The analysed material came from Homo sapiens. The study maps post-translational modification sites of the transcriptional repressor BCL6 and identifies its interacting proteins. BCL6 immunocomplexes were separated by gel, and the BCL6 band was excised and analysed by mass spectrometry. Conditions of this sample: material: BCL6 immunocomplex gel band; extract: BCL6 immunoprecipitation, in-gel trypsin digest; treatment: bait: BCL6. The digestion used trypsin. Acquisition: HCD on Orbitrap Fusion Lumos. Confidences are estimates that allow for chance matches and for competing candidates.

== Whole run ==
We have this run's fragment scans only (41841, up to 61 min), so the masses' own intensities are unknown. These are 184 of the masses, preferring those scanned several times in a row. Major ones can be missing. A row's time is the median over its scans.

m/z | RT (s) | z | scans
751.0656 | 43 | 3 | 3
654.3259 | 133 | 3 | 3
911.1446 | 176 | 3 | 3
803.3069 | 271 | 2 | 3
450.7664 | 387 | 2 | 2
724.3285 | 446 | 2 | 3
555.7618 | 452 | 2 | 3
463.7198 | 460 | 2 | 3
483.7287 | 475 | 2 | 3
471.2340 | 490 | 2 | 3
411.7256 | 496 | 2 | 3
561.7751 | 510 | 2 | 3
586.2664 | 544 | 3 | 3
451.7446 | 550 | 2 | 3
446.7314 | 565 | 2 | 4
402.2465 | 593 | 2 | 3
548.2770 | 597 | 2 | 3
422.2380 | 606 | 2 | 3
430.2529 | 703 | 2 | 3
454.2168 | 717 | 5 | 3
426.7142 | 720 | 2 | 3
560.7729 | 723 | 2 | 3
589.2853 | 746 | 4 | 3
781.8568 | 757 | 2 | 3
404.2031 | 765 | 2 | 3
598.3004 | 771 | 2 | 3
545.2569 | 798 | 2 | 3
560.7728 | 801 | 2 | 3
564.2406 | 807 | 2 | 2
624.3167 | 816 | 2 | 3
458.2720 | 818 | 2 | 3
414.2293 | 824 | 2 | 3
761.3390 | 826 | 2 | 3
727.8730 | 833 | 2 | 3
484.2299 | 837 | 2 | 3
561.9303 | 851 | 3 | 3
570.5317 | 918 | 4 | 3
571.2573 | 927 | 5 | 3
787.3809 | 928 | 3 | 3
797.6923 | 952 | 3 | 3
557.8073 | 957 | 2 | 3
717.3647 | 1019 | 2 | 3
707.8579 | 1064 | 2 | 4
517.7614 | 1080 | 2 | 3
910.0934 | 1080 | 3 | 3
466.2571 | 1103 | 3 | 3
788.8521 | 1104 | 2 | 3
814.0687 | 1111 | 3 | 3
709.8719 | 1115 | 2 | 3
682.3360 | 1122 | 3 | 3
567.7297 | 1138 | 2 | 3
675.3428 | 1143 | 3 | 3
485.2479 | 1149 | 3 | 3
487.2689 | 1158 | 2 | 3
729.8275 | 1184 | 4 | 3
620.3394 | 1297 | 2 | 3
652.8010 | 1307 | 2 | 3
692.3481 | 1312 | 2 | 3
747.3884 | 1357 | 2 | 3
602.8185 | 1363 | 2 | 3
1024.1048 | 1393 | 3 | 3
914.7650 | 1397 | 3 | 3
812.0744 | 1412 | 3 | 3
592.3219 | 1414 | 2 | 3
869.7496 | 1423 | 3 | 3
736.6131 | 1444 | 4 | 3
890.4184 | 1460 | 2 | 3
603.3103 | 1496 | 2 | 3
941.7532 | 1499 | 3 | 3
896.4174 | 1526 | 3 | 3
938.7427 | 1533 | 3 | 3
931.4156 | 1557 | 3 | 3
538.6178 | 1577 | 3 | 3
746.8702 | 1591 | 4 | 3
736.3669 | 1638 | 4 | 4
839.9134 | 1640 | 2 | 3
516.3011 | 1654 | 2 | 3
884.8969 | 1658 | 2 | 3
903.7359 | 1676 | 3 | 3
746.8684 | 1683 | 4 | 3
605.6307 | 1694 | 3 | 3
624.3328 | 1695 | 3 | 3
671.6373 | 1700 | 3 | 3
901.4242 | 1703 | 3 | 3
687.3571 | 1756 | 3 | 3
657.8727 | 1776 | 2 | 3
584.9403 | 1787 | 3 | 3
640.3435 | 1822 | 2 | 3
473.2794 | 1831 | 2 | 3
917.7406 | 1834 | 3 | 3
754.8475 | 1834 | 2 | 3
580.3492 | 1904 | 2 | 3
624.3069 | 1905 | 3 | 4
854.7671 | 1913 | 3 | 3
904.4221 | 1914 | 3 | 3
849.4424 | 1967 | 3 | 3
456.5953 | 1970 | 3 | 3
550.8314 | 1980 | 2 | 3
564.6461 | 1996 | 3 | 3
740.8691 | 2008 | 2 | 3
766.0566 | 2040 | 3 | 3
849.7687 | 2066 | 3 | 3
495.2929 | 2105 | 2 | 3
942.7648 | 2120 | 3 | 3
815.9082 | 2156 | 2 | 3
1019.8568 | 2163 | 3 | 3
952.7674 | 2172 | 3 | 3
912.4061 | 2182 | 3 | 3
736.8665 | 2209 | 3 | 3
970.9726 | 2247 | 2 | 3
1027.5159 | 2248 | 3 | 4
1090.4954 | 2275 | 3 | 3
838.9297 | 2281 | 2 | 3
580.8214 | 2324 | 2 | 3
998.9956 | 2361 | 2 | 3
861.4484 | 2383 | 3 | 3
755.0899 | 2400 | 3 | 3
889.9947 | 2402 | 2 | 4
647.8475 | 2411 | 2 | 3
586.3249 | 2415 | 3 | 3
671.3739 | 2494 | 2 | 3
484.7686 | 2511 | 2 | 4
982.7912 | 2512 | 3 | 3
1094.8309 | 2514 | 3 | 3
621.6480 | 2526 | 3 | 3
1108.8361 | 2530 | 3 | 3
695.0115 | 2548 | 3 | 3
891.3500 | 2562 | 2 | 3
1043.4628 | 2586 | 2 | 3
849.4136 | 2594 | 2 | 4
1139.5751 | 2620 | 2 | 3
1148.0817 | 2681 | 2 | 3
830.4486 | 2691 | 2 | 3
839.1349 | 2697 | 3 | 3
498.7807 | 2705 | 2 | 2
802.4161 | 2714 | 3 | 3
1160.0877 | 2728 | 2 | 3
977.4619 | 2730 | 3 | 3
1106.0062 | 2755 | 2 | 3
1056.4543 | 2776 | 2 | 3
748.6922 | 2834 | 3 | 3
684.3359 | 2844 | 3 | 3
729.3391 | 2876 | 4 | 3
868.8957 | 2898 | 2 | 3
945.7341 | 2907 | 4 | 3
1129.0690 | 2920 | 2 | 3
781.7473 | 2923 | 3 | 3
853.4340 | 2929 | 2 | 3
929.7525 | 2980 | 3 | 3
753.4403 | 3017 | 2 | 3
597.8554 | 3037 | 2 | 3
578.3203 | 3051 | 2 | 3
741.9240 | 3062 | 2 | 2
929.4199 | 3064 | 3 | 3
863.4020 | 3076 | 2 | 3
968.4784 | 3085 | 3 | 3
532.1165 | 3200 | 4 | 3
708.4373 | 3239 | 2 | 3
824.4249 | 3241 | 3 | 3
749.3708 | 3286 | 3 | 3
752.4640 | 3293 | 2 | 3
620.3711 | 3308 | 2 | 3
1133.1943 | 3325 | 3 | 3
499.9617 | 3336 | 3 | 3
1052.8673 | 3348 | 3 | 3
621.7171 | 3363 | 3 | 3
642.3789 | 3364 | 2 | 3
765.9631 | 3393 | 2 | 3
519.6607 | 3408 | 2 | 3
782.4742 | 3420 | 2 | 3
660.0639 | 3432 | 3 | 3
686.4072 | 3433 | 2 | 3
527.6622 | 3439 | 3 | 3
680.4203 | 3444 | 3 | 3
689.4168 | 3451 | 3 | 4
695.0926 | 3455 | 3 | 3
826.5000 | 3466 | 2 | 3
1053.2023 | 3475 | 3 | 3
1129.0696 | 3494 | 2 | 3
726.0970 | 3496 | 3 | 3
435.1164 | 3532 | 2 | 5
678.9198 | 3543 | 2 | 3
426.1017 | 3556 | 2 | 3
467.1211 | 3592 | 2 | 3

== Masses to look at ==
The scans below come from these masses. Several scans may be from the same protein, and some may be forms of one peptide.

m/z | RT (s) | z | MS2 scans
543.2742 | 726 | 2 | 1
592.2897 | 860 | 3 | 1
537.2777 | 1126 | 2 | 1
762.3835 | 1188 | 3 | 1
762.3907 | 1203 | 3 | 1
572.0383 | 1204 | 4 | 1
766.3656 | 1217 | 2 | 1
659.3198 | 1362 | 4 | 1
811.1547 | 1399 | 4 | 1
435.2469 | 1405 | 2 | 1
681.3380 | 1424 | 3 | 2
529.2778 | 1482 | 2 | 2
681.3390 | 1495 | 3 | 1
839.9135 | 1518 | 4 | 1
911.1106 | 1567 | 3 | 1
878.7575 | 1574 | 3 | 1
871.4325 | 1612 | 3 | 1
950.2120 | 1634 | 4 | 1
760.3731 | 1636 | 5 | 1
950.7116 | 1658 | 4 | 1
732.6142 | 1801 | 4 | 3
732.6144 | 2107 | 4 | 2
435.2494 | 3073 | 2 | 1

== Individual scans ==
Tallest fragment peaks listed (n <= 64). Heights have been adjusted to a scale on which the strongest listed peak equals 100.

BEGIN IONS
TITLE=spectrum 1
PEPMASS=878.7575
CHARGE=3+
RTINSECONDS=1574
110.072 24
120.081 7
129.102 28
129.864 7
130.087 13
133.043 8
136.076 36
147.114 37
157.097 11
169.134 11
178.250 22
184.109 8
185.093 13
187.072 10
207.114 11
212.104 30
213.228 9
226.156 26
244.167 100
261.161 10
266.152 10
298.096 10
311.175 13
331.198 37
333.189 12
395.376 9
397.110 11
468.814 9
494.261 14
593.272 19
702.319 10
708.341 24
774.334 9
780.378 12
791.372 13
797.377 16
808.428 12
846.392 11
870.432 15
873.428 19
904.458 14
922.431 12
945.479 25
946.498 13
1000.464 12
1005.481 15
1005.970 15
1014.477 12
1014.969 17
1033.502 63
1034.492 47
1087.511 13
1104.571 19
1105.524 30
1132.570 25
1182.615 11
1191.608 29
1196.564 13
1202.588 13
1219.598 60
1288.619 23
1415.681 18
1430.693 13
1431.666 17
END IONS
Best match: GEYSRPTLEVSPNVC[Carbamidomethyl]HSNIYSPK (prob. 0.99)
Protein: B-cell lymphoma 6 protein (BCL6, P41182)
Interpreted peaks: 147.114 = y1 | 244.167 = y2 | 331.198 = y3 | 494.261 = y4 | 808.428 = y7 | 945.479 = y8 | 1105.524 = y9 | 1415.681 = y12 | 708.341 = y12++ | 187.072 = b2 | 593.272 = b5 | 791.372 = b7 | 904.458 = b8 | 1033.502 = b9 | 1132.570 = b10 | 1219.598 = b11 | 1430.693 = b13 | 1014.477 = b18++ | 129.102 = y1-H2O | 130.087 = y1-NH3 | 226.156 = y2-H2O | 157.097 = y3-H2O++ | 1087.511 = y9-H2O | 774.334 = b7-NH3 | 1202.588 = b11-NH3 | 1005.481 = b18-H2O++ | 1005.970 = b18-NH3++ | 1104.571 = a10 | 1191.608 = a11 | 184.109 = int PN-CO | 185.093 = int SP | 212.104 = int PN | 298.096 = int C[Carbamidomethyl]H | 311.175 = int PNV | 110.072 = Imm-H | 133.043 = Imm-C(cam) | 136.076 = Imm-Y

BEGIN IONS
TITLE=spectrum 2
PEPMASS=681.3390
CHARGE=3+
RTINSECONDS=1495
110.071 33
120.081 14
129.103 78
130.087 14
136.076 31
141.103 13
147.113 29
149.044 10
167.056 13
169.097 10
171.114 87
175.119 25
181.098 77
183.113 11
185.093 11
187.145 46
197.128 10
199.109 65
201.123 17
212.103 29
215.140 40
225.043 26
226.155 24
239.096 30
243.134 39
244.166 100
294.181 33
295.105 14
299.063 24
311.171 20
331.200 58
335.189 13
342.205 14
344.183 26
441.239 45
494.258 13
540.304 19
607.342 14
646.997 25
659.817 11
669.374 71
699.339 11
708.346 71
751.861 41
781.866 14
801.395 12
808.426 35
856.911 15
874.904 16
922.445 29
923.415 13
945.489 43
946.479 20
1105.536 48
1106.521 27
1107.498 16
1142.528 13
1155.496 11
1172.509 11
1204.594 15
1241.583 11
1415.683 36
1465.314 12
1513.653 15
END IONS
Relative to scan 1, the neutral mass is about 592.26 Da lighter. The peaks in common include scan 1's y1, y2, y3, y4, y7, y8, y12 and y12++. Moved by the same mass: that scan's b9 to 441.239 (b4 here), b10 to 540.304 (b5 here).
Best match: PTLEVSPNVC[Carbamidomethyl]HSNIYSPK (prob. 0.99)
Protein: B-cell lymphoma 6 protein (BCL6, P41182)
Interpreted peaks: 147.113 = y1 | 244.166 = y2 | 331.200 = y3 | 494.258 = y4 | 607.342 = y5 | 808.426 = y7 | 945.489 = y8 | 1204.594 = y10 | 659.817 = y11++ | 1415.683 = y12 | 708.346 = y12++ | 751.861 = y13++ | 801.395 = y14++ | 922.445 = y16++ | 199.109 = b2 | 441.239 = b4 | 540.304 = b5 | 129.103 = y1-H2O | 130.087 = y1-NH3 | 226.155 = y2-H2O | 699.339 = y12-H2O++ | 856.911 = y15-H2O++ | 181.098 = b2-H2O | 294.181 = b3-H2O | 171.114 = a2 | 185.093 = int SP | 187.145 = int TL-CO | 197.128 = int TL-H2O | 212.103 = int PN | 215.140 = int TL | 243.134 = int LE | 311.171 = int PNV | 342.205 = int LEV | 344.183 = int TLE | 110.071 = Imm-H | 136.076 = Imm-Y

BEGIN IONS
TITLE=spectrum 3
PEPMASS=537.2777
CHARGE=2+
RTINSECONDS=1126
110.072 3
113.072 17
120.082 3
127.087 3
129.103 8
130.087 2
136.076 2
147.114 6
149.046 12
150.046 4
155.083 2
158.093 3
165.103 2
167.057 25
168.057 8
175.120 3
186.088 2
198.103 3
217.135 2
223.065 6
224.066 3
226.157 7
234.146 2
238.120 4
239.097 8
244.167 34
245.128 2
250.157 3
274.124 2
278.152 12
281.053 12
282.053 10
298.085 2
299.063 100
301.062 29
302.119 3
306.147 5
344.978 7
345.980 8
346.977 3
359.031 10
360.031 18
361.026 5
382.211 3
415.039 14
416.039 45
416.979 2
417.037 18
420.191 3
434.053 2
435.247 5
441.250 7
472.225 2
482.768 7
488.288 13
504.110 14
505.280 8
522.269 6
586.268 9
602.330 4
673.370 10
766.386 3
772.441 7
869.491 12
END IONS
Best match: [Carbamidomethyl]-M[Oxidation]PVANPFPK (prob. 0.90)
Protein: B-cell lymphoma 6 protein (BCL6, P41182)
Interpreted peaks: 147.114 = y1 | 244.167 = y2 | 488.288 = y4 | 602.330 = y5 | 673.370 = y6 | 772.441 = y7 | 869.491 = y8 | 435.247 = y8++ | 302.119 = b2 | 472.225 = b4 | 586.268 = b5 | 129.103 = y1-H2O | 130.087 = y1-NH3 | 226.157 = y2-H2O | 238.120 = b2-CH4SO | 522.269 = b5-CH4SO | 766.386 = b7-CH4SO | 274.124 = a2 | 505.280 = parent-CH4SO++ | 120.082 = Imm-F

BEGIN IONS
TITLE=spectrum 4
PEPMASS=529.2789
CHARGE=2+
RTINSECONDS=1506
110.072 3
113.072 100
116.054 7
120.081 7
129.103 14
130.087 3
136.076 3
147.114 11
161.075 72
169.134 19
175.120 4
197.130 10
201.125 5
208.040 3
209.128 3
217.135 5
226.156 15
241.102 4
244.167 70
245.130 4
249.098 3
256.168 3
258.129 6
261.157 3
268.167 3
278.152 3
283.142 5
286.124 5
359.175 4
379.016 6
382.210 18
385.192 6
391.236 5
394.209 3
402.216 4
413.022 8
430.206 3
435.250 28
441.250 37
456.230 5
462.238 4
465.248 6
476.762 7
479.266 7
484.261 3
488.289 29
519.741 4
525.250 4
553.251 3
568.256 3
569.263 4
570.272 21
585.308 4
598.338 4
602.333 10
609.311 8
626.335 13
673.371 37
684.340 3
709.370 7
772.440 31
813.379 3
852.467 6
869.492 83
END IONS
Compared with scan 3, the neutral mass is about 16.00 Da lighter. Recurring here: that scan's y1, y2, y4, y5, y6, y7, y8 and y8++. Moved by the same mass: scan 3's b2 to 286.124, b4 to 456.230, b5 to 570.272.
Best match: [Carbamidomethyl]-MPVANPFPK (prob. 0.90)
Protein: B-cell lymphoma 6 protein (BCL6, P41182)
Interpreted peaks: 147.114 = y1 | 244.167 = y2 | 391.236 = y3 | 488.289 = y4 | 602.333 = y5 | 673.371 = y6 | 772.440 = y7 | 869.492 = y8 | 435.250 = y8++ | 286.124 = b2 | 385.192 = b3 | 456.230 = b4 | 570.272 = b5 | 129.103 = y1-H2O | 130.087 = y1-NH3 | 226.156 = y2-H2O | 585.308 = y5-NH3 | 852.467 = y8-NH3 | 553.251 = b5-NH3 | 161.075 = a1 | 258.129 = a2 | 169.134 = int PV-CO | 197.130 = int PV | 217.135 = int PF-CO | 245.130 = int PF | 268.167 = int PVA | 283.142 = int ANP | 359.175 = int NPF | 382.210 = int PVAN | 479.266 = int PVANP | 626.335 = int PVANPF | 120.081 = Imm-F

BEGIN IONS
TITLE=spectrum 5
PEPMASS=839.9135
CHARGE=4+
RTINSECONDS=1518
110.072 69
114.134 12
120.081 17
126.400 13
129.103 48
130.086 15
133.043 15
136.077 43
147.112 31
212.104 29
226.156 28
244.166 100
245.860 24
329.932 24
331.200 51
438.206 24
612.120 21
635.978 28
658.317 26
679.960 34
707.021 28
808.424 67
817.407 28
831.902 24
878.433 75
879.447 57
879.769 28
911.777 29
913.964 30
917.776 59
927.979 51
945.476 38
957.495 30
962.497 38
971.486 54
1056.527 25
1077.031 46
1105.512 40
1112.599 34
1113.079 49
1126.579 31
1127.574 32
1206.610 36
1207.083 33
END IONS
Compared with scan 1, this peptide measures about 722.37 Da heavier. Recurring here: scan 1's y1, y2, y3, y7, y8 and y9.
Best match: DSARPVPGEYSRPTLEVSPNVC[Carbamidomethyl]HSNIYSPK (prob. 0.90)
Protein: B-cell lymphoma 6 protein (BCL6, P41182)
Interpreted peaks: 147.112 = y1 | 244.166 = y2 | 331.200 = y3 | 808.424 = y7 | 945.476 = y8 | 1105.512 = y9 | 658.317 = b12++ | 878.433 = b16++ | 927.979 = b17++ | 971.486 = b18++ | 1077.031 = b20++ | 1126.579 = b21++ | 129.103 = y1-H2O | 130.086 = y1-NH3 | 226.156 = y2-H2O | 962.497 = b18-H2O++ | 212.104 = int PN | 110.072 = Imm-H | 133.043 = Imm-C(cam) | 136.077 = Imm-Y

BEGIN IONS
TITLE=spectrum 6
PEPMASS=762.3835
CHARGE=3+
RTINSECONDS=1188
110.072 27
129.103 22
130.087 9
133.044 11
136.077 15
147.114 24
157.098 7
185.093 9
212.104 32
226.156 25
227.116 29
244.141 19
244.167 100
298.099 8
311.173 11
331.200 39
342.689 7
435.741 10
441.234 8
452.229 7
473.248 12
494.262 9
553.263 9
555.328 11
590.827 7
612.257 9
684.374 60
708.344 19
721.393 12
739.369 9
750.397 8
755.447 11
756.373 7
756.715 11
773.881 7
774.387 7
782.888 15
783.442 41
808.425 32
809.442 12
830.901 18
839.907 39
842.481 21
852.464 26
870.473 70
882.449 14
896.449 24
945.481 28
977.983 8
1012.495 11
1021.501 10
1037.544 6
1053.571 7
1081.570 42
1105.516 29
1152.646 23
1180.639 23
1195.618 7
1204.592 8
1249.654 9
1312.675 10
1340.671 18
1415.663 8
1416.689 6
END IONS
Relative to scan 2, the neutral mass is about 243.13 Da heavier. The peaks in common include that scan's y1, y2, y3, y4, y7, y8, y10 and y12++. Shifted by that mass: scan 2's b4 to 684.374 (b6 here), b5 to 783.442 (b7 here).
Best match: SRPTLEVSPNVC[Carbamidomethyl]HSNIYSPK (prob. 0.99)
Protein: B-cell lymphoma 6 protein (BCL6, P41182)
Interpreted peaks: 147.114 = y1 | 244.167 = y2 | 331.200 = y3 | 494.262 = y4 | 721.393 = y6 | 808.425 = y7 | 945.481 = y8 | 473.248 = y8++ | 1105.516 = y9 | 553.263 = y9++ | 1204.592 = y10 | 708.344 = y12++ | 244.141 = b2 | 555.328 = b5 | 684.374 = b6 | 342.689 = b6++ | 783.442 = b7 | 870.473 = b8 | 435.741 = b8++ | 1081.570 = b10 | 1180.639 = b11 | 590.827 = b11++ | 1340.671 = b12 | 739.369 = b13++ | 782.888 = b14++ | 839.907 = b15++ | 896.449 = b16++ | 977.983 = b17++ | 1021.501 = b18++ | 129.103 = y1-H2O | 130.087 = y1-NH3 | 226.156 = y2-H2O | 157.098 = y3-H2O++ | 227.116 = b2-NH3 | 852.464 = b8-H2O | 773.881 = b14-H2O++ | 830.901 = b15-H2O++ | 1012.495 = b18-H2O++ | 755.447 = a7 | 842.481 = a8 | 1053.571 = a10 | 1152.646 = a11 | 1312.675 = a12 | 756.715 = parent-NH3+++ | 185.093 = int SP | 212.104 = int PN | 298.099 = int C[Carbamidomethyl]H | 311.173 = int PNV | 441.234 = int PTLE | 452.229 = int HSNI | 110.072 = Imm-H | 133.044 = Imm-C(cam) | 136.077 = Imm-Y | 774.387 = b14-H2O++ iso1

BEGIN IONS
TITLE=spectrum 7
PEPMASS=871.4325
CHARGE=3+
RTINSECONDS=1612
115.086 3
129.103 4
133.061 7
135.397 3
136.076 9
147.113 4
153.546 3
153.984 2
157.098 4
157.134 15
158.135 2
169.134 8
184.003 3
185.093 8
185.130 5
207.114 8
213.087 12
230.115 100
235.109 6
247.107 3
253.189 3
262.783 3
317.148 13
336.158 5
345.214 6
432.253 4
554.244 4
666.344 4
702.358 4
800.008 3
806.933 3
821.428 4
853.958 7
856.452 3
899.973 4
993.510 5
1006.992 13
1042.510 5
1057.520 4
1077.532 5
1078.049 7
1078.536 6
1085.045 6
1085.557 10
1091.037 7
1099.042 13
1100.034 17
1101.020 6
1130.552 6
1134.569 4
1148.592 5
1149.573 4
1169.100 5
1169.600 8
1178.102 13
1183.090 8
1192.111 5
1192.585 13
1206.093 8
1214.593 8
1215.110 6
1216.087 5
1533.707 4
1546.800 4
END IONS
Best match: ALPC[Carbamidomethyl]DSARPVPGEYSRPTLEVSPN (prob. 0.90)
Protein: B-cell lymphoma 6 protein (BCL6, P41182)
Interpreted peaks: 133.061 = y1 | 230.115 = y2 | 317.148 = y3 | 856.452 = y8 | 1214.593 = y22++ | 185.130 = b2 | 1099.042 = b20++ | 1148.592 = b21++ | 1192.111 = b22++ | 213.087 = y2-NH3 | 1077.532 = y20-NH3++ | 1206.093 = y22-NH3++ | 1183.090 = b22-H2O++ | 157.134 = a2 | 157.098 = int SP-CO | 185.093 = int SP | 136.076 = Imm-Y

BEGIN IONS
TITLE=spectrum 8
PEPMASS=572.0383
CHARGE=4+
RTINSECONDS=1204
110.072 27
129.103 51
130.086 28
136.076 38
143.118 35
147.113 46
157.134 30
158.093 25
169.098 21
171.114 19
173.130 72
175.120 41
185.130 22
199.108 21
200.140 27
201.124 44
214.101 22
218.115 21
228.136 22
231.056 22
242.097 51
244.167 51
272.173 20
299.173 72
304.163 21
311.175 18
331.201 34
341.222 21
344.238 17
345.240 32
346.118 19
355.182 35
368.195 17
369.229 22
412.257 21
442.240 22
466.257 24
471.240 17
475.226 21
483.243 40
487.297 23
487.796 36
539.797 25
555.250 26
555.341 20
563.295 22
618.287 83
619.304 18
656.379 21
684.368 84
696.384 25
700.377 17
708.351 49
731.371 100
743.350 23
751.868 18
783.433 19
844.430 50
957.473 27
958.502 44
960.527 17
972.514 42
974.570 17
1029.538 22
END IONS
Same neutral mass as scan 6, in a different charge state and at about the same time. Shared peaks include that scan's b6, b7, y1, y2, y3 and y12++.
Best match: SRPTLEVSPNVC[Carbamidomethyl]HSNIYSPK (prob. 0.90)
Protein: B-cell lymphoma 6 protein (BCL6, P41182)
Interpreted peaks: 147.113 = y1 | 244.167 = y2 | 331.201 = y3 | 708.351 = y12++ | 751.868 = y13++ | 442.240 = b4 | 684.368 = b6 | 783.433 = b7 | 129.103 = y1-H2O | 130.086 = y1-NH3 | 743.350 = y13-NH3++ | 656.379 = a6 | 311.175 = int PNV | 110.072 = Imm-H | 136.076 = Imm-Y

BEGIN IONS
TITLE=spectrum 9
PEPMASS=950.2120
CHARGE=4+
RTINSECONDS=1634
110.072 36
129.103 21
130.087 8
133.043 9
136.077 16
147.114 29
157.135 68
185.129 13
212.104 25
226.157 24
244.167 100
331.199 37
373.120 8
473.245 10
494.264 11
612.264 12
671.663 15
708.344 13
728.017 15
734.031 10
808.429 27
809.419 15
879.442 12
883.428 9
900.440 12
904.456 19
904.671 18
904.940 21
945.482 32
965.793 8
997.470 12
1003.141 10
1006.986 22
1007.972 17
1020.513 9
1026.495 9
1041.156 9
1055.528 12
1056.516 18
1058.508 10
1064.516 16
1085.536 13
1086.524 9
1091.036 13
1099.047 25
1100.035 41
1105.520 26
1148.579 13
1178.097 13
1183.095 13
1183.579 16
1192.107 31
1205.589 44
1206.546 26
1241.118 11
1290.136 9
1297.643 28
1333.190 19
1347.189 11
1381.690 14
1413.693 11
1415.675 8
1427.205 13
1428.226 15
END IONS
Compared with scan 5, this peptide measures about 441.19 Da heavier. Shared peaks include scan 5's y1, y2, y3, y7, y8 and y9. Shifted by that mass, divided by the ion's charge: that scan's b16++ to 1099.047 (b20++ here), b17++ to 1148.579 (b21++ here), b18++ to 1192.107 (b22++ here), b20++ to 1297.643 (b24++ here), b21++ to 1347.189 (b25++ here).
Best match: ALPC[Carbamidomethyl]DSARPVPGEYSRPTLEVSPNVC[Carbamidomethyl]HSNIYSPK (prob. 0.90)
Protein: B-cell lymphoma 6 protein (BCL6, P41182)
Interpreted peaks: 147.114 = y1 | 244.167 = y2 | 331.199 = y3 | 494.264 = y4 | 808.429 = y7 | 945.482 = y8 | 473.245 = y8++ | 1105.520 = y9 | 1415.675 = y12 | 708.344 = y12++ | 185.129 = b2 | 1099.047 = b20++ | 1148.579 = b21++ | 1192.107 = b22++ | 1297.643 = b24++ | 1347.189 = b25++ | 1427.205 = b26++ | 1026.495 = b28+++ | 1064.516 = b29+++ | 129.103 = y1-H2O | 130.087 = y1-NH3 | 226.157 = y2-H2O | 1091.036 = y19-NH3++ | 1183.095 = b22-H2O++ | 1183.579 = b22-NH3++ | 157.135 = a2 | 212.104 = int PN | 373.120 = int PC[Carbamidomethyl]D | 110.072 = Imm-H | 133.043 = Imm-C(cam) | 136.077 = Imm-Y

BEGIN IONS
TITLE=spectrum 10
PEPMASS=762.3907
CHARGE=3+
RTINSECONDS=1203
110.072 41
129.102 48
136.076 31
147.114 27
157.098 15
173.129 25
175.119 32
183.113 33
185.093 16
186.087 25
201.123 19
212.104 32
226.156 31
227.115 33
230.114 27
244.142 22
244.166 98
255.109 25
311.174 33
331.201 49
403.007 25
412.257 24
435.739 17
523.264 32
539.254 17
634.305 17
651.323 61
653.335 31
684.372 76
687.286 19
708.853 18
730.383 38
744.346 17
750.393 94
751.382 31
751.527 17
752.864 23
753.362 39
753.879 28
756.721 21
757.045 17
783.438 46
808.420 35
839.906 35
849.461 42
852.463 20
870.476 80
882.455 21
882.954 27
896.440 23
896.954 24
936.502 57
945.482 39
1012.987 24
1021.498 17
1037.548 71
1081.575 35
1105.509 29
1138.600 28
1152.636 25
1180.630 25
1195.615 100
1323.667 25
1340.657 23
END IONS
Same precursor as scan 6 and at about the same time. The peaks in common include that scan's b16++, b18++, y1, y2, y3, y7, y8 and y9.
Best match: SRPTLEVSPNVC[Carbamidomethyl]HSNIYSPK (prob. 0.90)
Protein: B-cell lymphoma 6 protein (BCL6, P41182)
Interpreted peaks: 147.114 = y1 | 244.166 = y2 | 331.201 = y3 | 808.420 = y7 | 945.482 = y8 | 1105.509 = y9 | 244.142 = b2 | 684.372 = b6 | 783.438 = b7 | 870.476 = b8 | 435.739 = b8++ | 1081.575 = b10 | 1180.630 = b11 | 1340.657 = b12 | 839.906 = b15++ | 896.440 = b16++ | 1021.498 = b18++ | 129.102 = y1-H2O | 226.156 = y2-H2O | 157.098 = y3-H2O++ | 227.115 = b2-NH3 | 852.463 = b8-H2O | 1012.987 = b18-NH3++ | 1152.636 = a11 | 756.721 = parent-NH3+++ | 311.174 = int PNV | 110.072 = Imm-H | 136.076 = Imm-Y

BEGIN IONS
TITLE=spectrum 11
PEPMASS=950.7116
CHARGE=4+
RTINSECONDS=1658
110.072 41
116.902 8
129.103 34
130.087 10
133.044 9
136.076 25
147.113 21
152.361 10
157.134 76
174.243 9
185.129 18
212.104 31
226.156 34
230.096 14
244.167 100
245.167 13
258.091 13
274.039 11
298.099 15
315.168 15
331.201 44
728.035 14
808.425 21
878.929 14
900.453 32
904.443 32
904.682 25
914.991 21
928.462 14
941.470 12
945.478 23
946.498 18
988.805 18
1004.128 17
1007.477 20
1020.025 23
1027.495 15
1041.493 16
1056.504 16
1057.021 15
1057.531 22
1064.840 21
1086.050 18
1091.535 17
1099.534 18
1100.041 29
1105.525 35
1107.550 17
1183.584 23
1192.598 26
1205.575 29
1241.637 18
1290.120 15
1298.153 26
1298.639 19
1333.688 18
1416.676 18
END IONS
Best match: ALPC[Carbamidomethyl]DSARPVPGEYSRPTLEVSPN[Deamidated]VC[Carbamidomethyl]HSNIYSPK via the M+1 peak (prob. 0.85)
Protein: B-cell lymphoma 6 protein (BCL6, P41182)
Interpreted peaks: 147.113 = y1 | 244.167 = y2 | 331.201 = y3 | 808.425 = y7 | 945.478 = y8 | 1105.525 = y9 | 1416.676 = y12 | 1100.041 = y19++ | 1205.575 = y32+++ | 185.129 = b2 | 878.929 = b16++ | 1298.153 = b24++ | 1064.840 = b29+++ | 129.103 = y1-H2O | 130.087 = y1-NH3 | 226.156 = y2-H2O | 928.462 = y8-NH3 | 1091.535 = y19-NH3++ | 1183.584 = b22-NH3++ | 157.134 = a2 | 230.096 = int PC[Carbamidomethyl]-CO | 258.091 = int PC[Carbamidomethyl] | 298.099 = int C[Carbamidomethyl]H | 315.168 = int SNI | 110.072 = Imm-H | 133.044 = Imm-C(cam) | 136.076 = Imm-Y

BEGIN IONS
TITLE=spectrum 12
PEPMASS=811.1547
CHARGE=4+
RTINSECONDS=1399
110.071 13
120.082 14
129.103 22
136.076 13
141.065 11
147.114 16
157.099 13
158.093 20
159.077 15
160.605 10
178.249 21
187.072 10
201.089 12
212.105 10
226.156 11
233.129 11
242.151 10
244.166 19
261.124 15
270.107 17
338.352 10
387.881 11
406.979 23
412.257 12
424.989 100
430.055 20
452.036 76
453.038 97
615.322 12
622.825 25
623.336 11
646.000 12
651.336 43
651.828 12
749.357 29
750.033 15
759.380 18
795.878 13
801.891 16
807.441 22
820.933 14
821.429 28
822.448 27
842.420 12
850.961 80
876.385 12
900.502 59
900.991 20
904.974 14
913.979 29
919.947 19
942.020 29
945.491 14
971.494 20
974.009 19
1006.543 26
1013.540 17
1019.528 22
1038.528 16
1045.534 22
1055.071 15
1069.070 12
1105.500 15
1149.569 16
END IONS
Against scan 5, this peptide measures about 115.04 Da lighter. The peaks in common include scan 5's y1, y2, y8 and y9. Moved by the same mass, divided by the ion's charge: scan 5's b16++ to 820.933 (b15++ here), b18++ to 913.979 (b17++ here), b20++ to 1019.528 (b19++ here), b21++ to 1069.070 (b20++ here).
Best match: SARPVPGEYSRPTLEVSPNVC[Carbamidomethyl]HSNIYSPK (prob. 0.90)
Protein: B-cell lymphoma 6 protein (BCL6, P41182)
Interpreted peaks: 147.114 = y1 | 244.166 = y2 | 945.491 = y8 | 1105.500 = y9 | 159.077 = b2 | 158.093 = b3++ | 820.933 = b15++ | 913.979 = b17++ | 1019.528 = b19++ | 1069.070 = b20++ | 129.103 = y1-H2O | 226.156 = y2-H2O | 157.099 = y3-H2O++ | 141.065 = b2-H2O | 904.974 = b17-H2O++ | 110.071 = Imm-H | 136.076 = Imm-Y

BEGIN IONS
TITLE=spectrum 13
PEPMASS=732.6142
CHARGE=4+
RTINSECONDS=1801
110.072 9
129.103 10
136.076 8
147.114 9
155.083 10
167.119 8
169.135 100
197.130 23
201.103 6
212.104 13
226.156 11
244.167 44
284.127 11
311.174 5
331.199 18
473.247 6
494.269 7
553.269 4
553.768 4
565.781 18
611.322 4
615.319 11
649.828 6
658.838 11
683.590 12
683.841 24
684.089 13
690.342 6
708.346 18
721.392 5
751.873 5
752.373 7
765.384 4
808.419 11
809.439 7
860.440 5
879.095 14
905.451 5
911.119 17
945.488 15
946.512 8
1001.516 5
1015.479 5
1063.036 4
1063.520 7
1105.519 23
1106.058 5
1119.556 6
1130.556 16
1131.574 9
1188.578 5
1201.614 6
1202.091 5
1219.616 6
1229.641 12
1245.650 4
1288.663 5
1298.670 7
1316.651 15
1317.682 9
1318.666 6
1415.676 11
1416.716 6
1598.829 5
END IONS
Relative to scan 1, this peptide measures about 293.18 Da heavier. Shared peaks include that scan's y2, y3, y4, y7, y8, y9, y12 and y12++.
Best match: PVPGEYSRPTLEVSPNVC[Carbamidomethyl]HSNIYSPK (prob. 0.90)
Protein: B-cell lymphoma 6 protein (BCL6, P41182)
Interpreted peaks: 147.114 = y1 | 244.167 = y2 | 331.199 = y3 | 494.269 = y4 | 721.392 = y6 | 808.419 = y7 | 945.488 = y8 | 473.247 = y8++ | 1105.519 = y9 | 553.269 = y9++ | 1415.676 = y12 | 708.346 = y12++ | 911.119 = y24+++ | 683.590 = y24++++ | 197.130 = b2 | 129.103 = y1-H2O | 226.156 = y2-H2O | 169.135 = a2 | 155.083 = int PG | 212.104 = int PN | 284.127 = int PGE | 311.174 = int PNV | 110.072 = Imm-H | 136.076 = Imm-Y | 553.768 = y9++ iso1 | 683.841 = y24++++ iso1 | 684.089 = y24++++ iso2

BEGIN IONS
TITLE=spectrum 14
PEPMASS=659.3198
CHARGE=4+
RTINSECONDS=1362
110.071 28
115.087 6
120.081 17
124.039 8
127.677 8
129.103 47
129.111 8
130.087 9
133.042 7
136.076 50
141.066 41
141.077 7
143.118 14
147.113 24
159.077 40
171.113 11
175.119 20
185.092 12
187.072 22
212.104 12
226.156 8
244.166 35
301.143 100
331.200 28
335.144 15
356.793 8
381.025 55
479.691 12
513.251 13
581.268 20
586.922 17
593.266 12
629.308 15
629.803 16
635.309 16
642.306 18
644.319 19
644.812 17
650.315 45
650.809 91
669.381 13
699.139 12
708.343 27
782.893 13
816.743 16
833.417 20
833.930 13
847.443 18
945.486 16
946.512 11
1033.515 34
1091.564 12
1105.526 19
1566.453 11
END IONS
Same neutral mass as scan 1, at another charge, but 4 min earlier. The peaks in common include scan 1's b5, b9, y1, y2, y3, y8, y9 and y12++.
Best match: GEYSRPTLEVSPNVC[Carbamidomethyl]HSNIYSPK (prob. 0.90)
Protein: B-cell lymphoma 6 protein (BCL6, P41182)
Interpreted peaks: 147.113 = y1 | 244.166 = y2 | 331.200 = y3 | 945.486 = y8 | 1105.526 = y9 | 708.343 = y12++ | 816.743 = y21+++ | 187.072 = b2 | 593.266 = b5 | 1033.515 = b9 | 129.103 = y1-H2O | 130.087 = y1-NH3 | 226.156 = y2-H2O | 650.809 = y11-H2O++ | 650.315 = b12-NH3++ | 159.077 = a2 | 185.092 = int SP | 212.104 = int PN | 110.071 = Imm-H | 133.042 = Imm-C(cam) | 136.076 = Imm-Y

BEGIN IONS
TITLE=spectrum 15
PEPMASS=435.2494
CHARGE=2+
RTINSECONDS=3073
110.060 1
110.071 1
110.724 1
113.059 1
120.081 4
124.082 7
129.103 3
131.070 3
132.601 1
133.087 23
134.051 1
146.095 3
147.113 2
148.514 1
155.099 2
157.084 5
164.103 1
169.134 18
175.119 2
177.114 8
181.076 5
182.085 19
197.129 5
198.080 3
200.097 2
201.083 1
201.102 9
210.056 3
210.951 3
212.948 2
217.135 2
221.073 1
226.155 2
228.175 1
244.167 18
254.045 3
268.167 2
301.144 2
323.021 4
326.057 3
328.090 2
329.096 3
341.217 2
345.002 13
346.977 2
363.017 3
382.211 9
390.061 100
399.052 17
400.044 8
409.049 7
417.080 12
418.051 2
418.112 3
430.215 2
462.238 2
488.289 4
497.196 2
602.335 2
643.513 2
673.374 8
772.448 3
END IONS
Against scan 4, the neutral mass is about 188.06 Da lighter. Shared peaks include scan 4's y1, y2, y4, y5, y6 and y7. Shifted by that mass: scan 4's b3 to 197.129 (b2 here), b4 to 268.167 (b3 here), b5 to 382.211 (b4 here).
Best match: PVANPFPK (prob. 0.99)
Protein: B-cell lymphoma 6 protein (BCL6, P41182)
Interpreted peaks: 147.113 = y1 | 244.167 = y2 | 488.289 = y4 | 602.335 = y5 | 673.374 = y6 | 772.448 = y7 | 197.129 = b2 | 268.167 = b3 | 382.211 = b4 | 129.103 = y1-H2O | 226.155 = y2-H2O | 462.238 = b5-NH3 | 169.134 = a2 | 120.081 = Imm-F

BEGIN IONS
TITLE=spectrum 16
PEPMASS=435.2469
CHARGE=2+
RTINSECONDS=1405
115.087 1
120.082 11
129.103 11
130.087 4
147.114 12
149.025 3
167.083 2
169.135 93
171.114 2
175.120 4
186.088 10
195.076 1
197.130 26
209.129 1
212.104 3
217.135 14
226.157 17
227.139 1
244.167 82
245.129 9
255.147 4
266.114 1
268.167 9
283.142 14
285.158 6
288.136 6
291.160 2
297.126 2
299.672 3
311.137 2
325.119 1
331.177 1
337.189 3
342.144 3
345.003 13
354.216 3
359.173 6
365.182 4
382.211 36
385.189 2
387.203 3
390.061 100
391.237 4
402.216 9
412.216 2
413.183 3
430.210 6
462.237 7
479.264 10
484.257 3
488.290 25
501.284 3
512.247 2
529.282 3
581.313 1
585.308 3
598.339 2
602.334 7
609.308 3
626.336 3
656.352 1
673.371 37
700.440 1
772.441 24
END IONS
The same precursor as scan 15, but 28 min earlier. Shared peaks include that scan's b3, b4, y1, y2, y4, y5, y6 and y7.
Best match: PVANPFPK (prob. 0.99)
Protein: B-cell lymphoma 6 protein (BCL6, P41182)
Interpreted peaks: 147.114 = y1 | 244.167 = y2 | 391.237 = y3 | 488.290 = y4 | 602.334 = y5 | 673.371 = y6 | 337.189 = y6++ | 772.441 = y7 | 197.130 = b2 | 268.167 = b3 | 382.211 = b4 | 479.264 = b5 | 626.336 = b6 | 129.103 = y1-H2O | 130.087 = y1-NH3 | 226.157 = y2-H2O | 227.139 = y2-NH3 | 585.308 = y5-NH3 | 365.182 = b4-NH3 | 462.237 = b5-NH3 | 609.308 = b6-NH3 | 169.135 = a2 | 354.216 = a4 | 598.339 = a6 | 171.114 = int VA | 186.088 = int AN | 212.104 = int NP | 217.135 = int PF-CO | 245.129 = int PF | 283.142 = int ANP | 285.158 = int VAN | 359.173 = int NPF | 430.210 = int ANPF | 120.082 = Imm-F

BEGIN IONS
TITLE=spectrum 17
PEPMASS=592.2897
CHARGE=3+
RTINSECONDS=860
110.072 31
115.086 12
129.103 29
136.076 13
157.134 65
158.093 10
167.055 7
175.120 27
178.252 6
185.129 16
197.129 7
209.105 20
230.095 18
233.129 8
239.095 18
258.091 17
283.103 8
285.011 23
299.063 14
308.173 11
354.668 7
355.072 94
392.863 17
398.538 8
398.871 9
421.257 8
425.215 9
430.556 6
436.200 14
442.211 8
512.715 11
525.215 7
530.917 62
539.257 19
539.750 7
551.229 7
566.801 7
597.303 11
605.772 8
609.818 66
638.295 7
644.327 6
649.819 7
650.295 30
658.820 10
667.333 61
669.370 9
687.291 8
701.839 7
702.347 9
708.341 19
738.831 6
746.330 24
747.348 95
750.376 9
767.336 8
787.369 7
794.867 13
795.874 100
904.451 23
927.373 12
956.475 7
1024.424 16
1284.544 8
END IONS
Best match: ALPC[Carbamidomethyl]DSARPVPGEYSR (prob. 0.99)
Protein: B-cell lymphoma 6 protein (BCL6, P41182)
Interpreted peaks: 175.120 = y1 | 425.215 = y3 | 708.341 = y6 | 354.668 = y6++ | 904.451 = y8 | 609.818 = y11++ | 667.333 = y12++ | 747.348 = y13++ | 795.874 = y14++ | 530.917 = y14+++ | 185.129 = b2 | 442.211 = b4 | 436.200 = b8++ | 158.093 = y1-NH3 | 658.820 = y12-NH3++ | 738.831 = y13-NH3++ | 787.369 = y14-NH3++ | 157.134 = a2 | 197.129 = int PV | 230.095 = int PC[Carbamidomethyl]-CO | 258.091 = int PC[Carbamidomethyl] | 687.291 = int PC[Carbamidomethyl]DSAR | 136.076 = Imm-Y

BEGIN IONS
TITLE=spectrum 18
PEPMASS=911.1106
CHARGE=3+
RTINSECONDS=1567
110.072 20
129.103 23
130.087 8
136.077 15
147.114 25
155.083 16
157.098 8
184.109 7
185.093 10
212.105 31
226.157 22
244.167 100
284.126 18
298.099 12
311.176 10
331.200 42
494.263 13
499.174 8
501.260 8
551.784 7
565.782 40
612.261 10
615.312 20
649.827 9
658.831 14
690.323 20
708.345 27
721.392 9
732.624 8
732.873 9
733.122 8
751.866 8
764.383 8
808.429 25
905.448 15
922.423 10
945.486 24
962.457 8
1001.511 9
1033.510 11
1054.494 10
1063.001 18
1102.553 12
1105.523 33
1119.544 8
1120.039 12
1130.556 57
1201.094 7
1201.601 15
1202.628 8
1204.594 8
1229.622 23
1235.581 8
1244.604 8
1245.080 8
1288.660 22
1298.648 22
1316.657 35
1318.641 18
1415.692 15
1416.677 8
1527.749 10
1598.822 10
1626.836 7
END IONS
Compared with scan 1, the neutral mass is about 97.06 Da heavier. The peaks in common include that scan's y2, y3, y4, y7, y8, y9, y12 and y12++. Shifted by that mass: scan 1's b2 to 284.126 (b3 here), b5 to 690.323 (b6 here), b8 to 1001.511 (b9 here), b9 to 1130.556 (b10 here), b10 to 1229.622 (b11 here).
Best match: PGEYSRPTLEVSPNVC[Carbamidomethyl]HSNIYSPK (prob. 0.99)
Protein: B-cell lymphoma 6 protein (BCL6, P41182)
Interpreted peaks: 147.114 = y1 | 244.167 = y2 | 331.200 = y3 | 494.263 = y4 | 721.392 = y6 | 808.429 = y7 | 945.486 = y8 | 1105.523 = y9 | 1204.594 = y10 | 1318.641 = y11 | 1415.692 = y12 | 708.345 = y12++ | 751.866 = y13++ | 155.083 = b2 | 284.126 = b3 | 690.323 = b6 | 1001.511 = b9 | 501.260 = b9++ | 1130.556 = b10 | 565.782 = b10++ | 1229.622 = b11 | 615.312 = b11++ | 1316.657 = b12 | 658.831 = b12++ | 1527.749 = b14 | 764.383 = b14++ | 1626.836 = b15 | 962.457 = b17++ | 1063.001 = b19++ | 1119.544 = b20++ | 1244.604 = b22++ | 129.103 = y1-H2O | 130.087 = y1-NH3 | 226.157 = y2-H2O | 157.098 = y3-H2O++ | 1298.648 = b12-H2O | 649.827 = b12-H2O++ | 1054.494 = b19-NH3++ | 1235.581 = b22-H2O++ | 1102.553 = a10 | 1288.660 = a12 | 1598.822 = a15 | 905.448 = parent-NH3+++ | 184.109 = int PN-CO | 185.093 = int SP | 212.105 = int PN | 298.099 = int C[Carbamidomethyl]H | 311.176 = int PNV | 499.174 = int C[Carbamidomethyl]HSN | 110.072 = Imm-H | 136.077 = Imm-Y | 1120.039 = b20++ iso1

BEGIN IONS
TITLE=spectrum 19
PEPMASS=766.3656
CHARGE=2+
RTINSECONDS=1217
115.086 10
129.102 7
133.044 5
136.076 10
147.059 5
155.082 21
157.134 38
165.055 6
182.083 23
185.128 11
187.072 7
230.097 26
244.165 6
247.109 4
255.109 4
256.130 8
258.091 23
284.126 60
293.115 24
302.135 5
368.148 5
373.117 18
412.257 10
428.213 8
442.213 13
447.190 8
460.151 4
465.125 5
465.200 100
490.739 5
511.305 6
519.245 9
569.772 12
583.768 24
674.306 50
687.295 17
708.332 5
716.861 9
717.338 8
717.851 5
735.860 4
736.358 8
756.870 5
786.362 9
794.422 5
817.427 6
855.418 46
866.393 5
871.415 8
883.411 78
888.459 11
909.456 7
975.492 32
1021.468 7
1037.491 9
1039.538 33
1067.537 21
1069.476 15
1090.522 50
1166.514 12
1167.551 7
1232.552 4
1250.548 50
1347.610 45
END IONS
Against scan 17, the neutral mass is about 243.13 Da lighter. Recurring here: scan 17's b2 and b4. Moved by the same mass, divided by the ion's charge: scan 17's y3 to 182.083 (y1 here), y6 to 465.200 (y4 here), y14++ to 674.306 (y12++ here).
Best match: ALPC[Carbamidomethyl]DSARPVPGEY (prob. 0.99)
Protein: B-cell lymphoma 6 protein (BCL6, P41182)
Interpreted peaks: 182.083 = y1 | 368.148 = y3 | 465.200 = y4 | 817.427 = y7 | 888.459 = y8 | 975.492 = y9 | 1090.522 = y10 | 1250.548 = y11 | 1347.610 = y12 | 674.306 = y12++ | 185.128 = b2 | 442.213 = b4 | 871.415 = b8 | 1067.537 = b10 | 293.115 = y2-H2O | 447.190 = y4-H2O | 1232.552 = y11-H2O | 157.134 = a2 | 1039.538 = a10 | 155.082 = int PG | 187.072 = int GE | 230.097 = int PC[Carbamidomethyl]-CO | 258.091 = int PC[Carbamidomethyl] | 284.126 = int PGE | 373.117 = int PC[Carbamidomethyl]D | 460.151 = int PC[Carbamidomethyl]DS | 687.295 = int PC[Carbamidomethyl]DSAR | 133.044 = Imm-C(cam) | 136.076 = Imm-Y

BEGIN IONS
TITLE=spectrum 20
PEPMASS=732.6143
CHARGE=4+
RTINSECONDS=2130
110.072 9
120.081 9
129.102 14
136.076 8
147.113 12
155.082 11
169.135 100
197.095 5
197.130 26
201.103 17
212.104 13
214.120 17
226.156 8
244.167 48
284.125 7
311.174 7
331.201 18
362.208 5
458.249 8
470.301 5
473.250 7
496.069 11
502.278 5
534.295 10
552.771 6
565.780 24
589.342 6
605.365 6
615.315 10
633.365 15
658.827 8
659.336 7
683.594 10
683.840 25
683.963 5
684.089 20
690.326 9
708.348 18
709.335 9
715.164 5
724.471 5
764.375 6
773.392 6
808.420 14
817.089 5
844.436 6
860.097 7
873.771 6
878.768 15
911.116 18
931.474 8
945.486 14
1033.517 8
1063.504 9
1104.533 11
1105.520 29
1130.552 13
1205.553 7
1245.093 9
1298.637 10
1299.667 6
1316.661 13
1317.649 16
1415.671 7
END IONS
Same precursor as scan 13, but 5 min later. Shared peaks include that scan's y7, y8, y8++, y9, y12, y12++, y24+++ and y24++++.
Best match: PVPGEYSRPTLEVSPNVC[Carbamidomethyl]HSNIYSPK (prob. 0.90)
Protein: B-cell lymphoma 6 protein (BCL6, P41182)
Interpreted peaks: 147.113 = y1 | 244.167 = y2 | 331.201 = y3 | 808.420 = y7 | 945.486 = y8 | 473.250 = y8++ | 1105.520 = y9 | 1415.671 = y12 | 708.348 = y12++ | 615.315 = y16+++ | 1317.649 = y23++ | 878.768 = y23+++ | 911.116 = y24+++ | 683.594 = y24++++ | 197.130 = b2 | 129.102 = y1-H2O | 226.156 = y2-H2O | 589.342 = y5-H2O | 169.135 = a2 | 155.082 = int PG | 212.104 = int PN | 214.120 = int NV | 284.125 = int PGE | 311.174 = int PNV | 690.326 = int PGEYSR | 110.072 = Imm-H | 136.076 = Imm-Y | 683.840 = y24++++ iso1 | 684.089 = y24++++ iso2

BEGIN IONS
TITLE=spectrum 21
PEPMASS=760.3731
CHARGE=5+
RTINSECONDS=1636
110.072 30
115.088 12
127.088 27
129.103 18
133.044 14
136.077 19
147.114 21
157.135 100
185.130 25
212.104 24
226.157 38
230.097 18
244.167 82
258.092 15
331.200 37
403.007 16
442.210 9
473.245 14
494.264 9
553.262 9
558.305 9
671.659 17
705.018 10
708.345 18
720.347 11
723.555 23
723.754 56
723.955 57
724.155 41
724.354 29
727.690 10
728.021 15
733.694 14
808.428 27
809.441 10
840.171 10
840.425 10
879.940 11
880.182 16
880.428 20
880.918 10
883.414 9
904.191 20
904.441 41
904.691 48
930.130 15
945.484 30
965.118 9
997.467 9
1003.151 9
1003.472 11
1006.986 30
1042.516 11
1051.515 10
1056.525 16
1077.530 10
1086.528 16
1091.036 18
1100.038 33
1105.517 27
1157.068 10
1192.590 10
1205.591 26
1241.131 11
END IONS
The same neutral mass as scan 9, at another charge and at about the same time. Shared peaks include that scan's y2, y3, y4, y7, y8, y8++, y9 and y12++.
Best match: ALPC[Carbamidomethyl]DSARPVPGEYSRPTLEVSPNVC[Carbamidomethyl]HSNIYSPK (prob. 0.90)
Protein: B-cell lymphoma 6 protein (BCL6, P41182)
Interpreted peaks: 147.114 = y1 | 244.167 = y2 | 331.200 = y3 | 494.264 = y4 | 808.428 = y7 | 945.484 = y8 | 473.245 = y8++ | 1105.517 = y9 | 553.262 = y9++ | 708.345 = y12++ | 723.555 = y32^5 | 185.130 = b2 | 442.210 = b4 | 129.103 = y1-H2O | 226.157 = y2-H2O | 157.135 = a2 | 110.072 = Imm-H | 133.044 = Imm-C(cam) | 136.077 = Imm-Y | 723.754 = y32^5 iso1 | 723.955 = y32^5 iso2 | 724.155 = y32^5 iso3

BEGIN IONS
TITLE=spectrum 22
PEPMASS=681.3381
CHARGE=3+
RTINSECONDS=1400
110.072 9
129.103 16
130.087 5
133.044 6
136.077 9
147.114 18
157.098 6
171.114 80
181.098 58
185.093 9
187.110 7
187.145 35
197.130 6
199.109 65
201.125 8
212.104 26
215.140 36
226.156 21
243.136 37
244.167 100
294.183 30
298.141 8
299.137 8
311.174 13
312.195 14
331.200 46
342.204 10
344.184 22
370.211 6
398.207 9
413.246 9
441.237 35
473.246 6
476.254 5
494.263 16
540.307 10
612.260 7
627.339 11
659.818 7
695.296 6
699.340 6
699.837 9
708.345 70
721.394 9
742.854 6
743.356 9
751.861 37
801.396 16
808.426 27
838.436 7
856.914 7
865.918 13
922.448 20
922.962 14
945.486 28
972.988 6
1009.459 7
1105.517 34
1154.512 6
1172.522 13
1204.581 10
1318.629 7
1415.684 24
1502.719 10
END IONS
Same precursor as scan 2, but 2 min earlier. Shared peaks include that scan's y7, y8, y10, y11++, y12, y12++, y13++ and y14++.
Best match: PTLEVSPNVC[Carbamidomethyl]HSNIYSPK (prob. 0.99)
Protein: B-cell lymphoma 6 protein (BCL6, P41182)
Interpreted peaks: 147.114 = y1 | 244.167 = y2 | 331.200 = y3 | 494.263 = y4 | 721.394 = y6 | 808.426 = y7 | 945.486 = y8 | 473.246 = y8++ | 1105.517 = y9 | 1204.581 = y10 | 1318.629 = y11 | 659.818 = y11++ | 1415.684 = y12 | 708.345 = y12++ | 1502.719 = y13 | 751.861 = y13++ | 801.396 = y14++ | 865.918 = y15++ | 972.988 = y17++ | 199.109 = b2 | 312.195 = b3 | 441.237 = b4 | 540.307 = b5 | 627.339 = b6 | 838.436 = b8 | 129.103 = y1-H2O | 130.087 = y1-NH3 | 226.156 = y2-H2O | 157.098 = y3-H2O++ | 476.254 = y4-H2O | 699.340 = y12-H2O++ | 699.837 = y12-NH3++ | 742.854 = y13-H2O++ | 856.914 = y15-H2O++ | 181.098 = b2-H2O | 294.183 = b3-H2O | 171.114 = a2 | 413.246 = a4 | 185.093 = int SP | 187.110 = int VS | 187.145 = int TL-CO | 197.130 = int TL-H2O | 212.104 = int PN | 215.140 = int TL | 243.136 = int LE | 299.137 = int SPN | 311.174 = int PNV | 342.204 = int LEV | 344.184 = int TLE | 398.207 = int VSPN | 695.296 = int PNVC[Carbamidomethyl]HS | 110.072 = Imm-H | 133.044 = Imm-C(cam) | 136.077 = Imm-Y | 743.356 = y13-H2O++ iso1

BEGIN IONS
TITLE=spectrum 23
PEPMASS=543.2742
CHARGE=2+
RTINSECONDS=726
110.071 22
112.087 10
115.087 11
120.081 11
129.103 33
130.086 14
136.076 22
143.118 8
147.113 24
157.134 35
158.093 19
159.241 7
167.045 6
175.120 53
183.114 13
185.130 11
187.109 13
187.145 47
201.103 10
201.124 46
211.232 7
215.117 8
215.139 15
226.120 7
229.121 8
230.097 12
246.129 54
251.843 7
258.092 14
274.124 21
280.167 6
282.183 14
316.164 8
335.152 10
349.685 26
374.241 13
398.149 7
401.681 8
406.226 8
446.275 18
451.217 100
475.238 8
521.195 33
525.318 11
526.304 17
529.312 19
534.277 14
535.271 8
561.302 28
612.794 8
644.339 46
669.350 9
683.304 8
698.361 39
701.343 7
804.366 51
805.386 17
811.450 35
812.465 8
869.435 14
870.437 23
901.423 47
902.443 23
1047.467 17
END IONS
Compared with scan 19, this peptide measures about 446.18 Da lighter. Recurring here: scan 19's b2. Shifted by that mass, divided by the ion's charge: scan 19's y9 to 529.312 (y5 here), y10 to 644.339 (y6 here), y11 to 804.366 (y7 here), y12 to 901.423 (y8 here), y12++ to 451.217 (y8++ here).
Best match: ALPC[Carbamidomethyl]DSARPV (prob. 0.99)
Protein: B-cell lymphoma 6 protein (BCL6, P41182)
Interpreted peaks: 215.139 = y2 | 529.312 = y5 | 644.339 = y6 | 804.366 = y7 | 901.423 = y8 | 451.217 = y8++ | 185.130 = b2 | 282.183 = b3 | 157.134 = a2 | 534.277 = parent-H2O++ | 112.087 = Imm-R-NH3

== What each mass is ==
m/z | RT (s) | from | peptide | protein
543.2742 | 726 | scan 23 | ALPC[Carbamidomethyl]DSARPV | BCL6
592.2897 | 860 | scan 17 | ALPC[Carbamidomethyl]DSARPVPGEYSR | BCL6
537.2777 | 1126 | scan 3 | [Carbamidomethyl]-M[Oxidation]PVANPFPK | BCL6
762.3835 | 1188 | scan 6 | SRPTLEVSPNVC[Carbamidomethyl]HSNIYSPK | BCL6
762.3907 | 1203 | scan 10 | SRPTLEVSPNVC[Carbamidomethyl]HSNIYSPK | BCL6
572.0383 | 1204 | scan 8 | SRPTLEVSPNVC[Carbamidomethyl]HSNIYSPK | BCL6
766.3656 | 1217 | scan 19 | ALPC[Carbamidomethyl]DSARPVPGEY | BCL6
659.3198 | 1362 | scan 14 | GEYSRPTLEVSPNVC[Carbamidomethyl]HSNIYSPK | BCL6
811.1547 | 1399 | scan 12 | SARPVPGEYSRPTLEVSPNVC[Carbamidomethyl]HSNIYSPK | BCL6
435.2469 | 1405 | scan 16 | PVANPFPK | BCL6
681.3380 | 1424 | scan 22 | PTLEVSPNVC[Carbamidomethyl]HSNIYSPK | BCL6
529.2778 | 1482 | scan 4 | [Carbamidomethyl]-MPVANPFPK | BCL6
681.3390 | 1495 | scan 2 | PTLEVSPNVC[Carbamidomethyl]HSNIYSPK | BCL6
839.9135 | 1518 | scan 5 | DSARPVPGEYSRPTLEVSPNVC[Carbamidomethyl]HSNIYSPK | BCL6
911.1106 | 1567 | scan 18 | PGEYSRPTLEVSPNVC[Carbamidomethyl]HSNIYSPK | BCL6
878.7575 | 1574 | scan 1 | GEYSRPTLEVSPNVC[Carbamidomethyl]HSNIYSPK | BCL6
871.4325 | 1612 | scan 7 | ALPC[Carbamidomethyl]DSARPVPGEYSRPTLEVSPN | BCL6
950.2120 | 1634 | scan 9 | ALPC[Carbamidomethyl]DSARPVPGEYSRPTLEVSPNVC[Carbamidomethyl]HSNIYSPK | BCL6
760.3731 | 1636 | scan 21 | ALPC[Carbamidomethyl]DSARPVPGEYSRPTLEVSPNVC[Carbamidomethyl]HSNIYSPK | BCL6
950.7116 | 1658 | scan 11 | ALPC[Carbamidomethyl]DSARPVPGEYSRPTLEVSPN[Deamidated]VC[Carbamidomethyl]HSNIYSPK via the M+1 peak | BCL6
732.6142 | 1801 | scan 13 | PVPGEYSRPTLEVSPNVC[Carbamidomethyl]HSNIYSPK | BCL6
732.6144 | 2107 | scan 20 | PVPGEYSRPTLEVSPNVC[Carbamidomethyl]HSNIYSPK | BCL6
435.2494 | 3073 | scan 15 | PVANPFPK | BCL6

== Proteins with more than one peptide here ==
- Scans 1, 2, 3, 4, 5, 6, 7, 8, 9, 10, 11, 12, 13, 14, 15, 16, 17, 18, 19, 20, 21, 22 and 23: 14 peptides of B-cell lymphoma 6 protein (BCL6, P41182). These scans cover residues 218-226 and 229-262 of its 706 residues.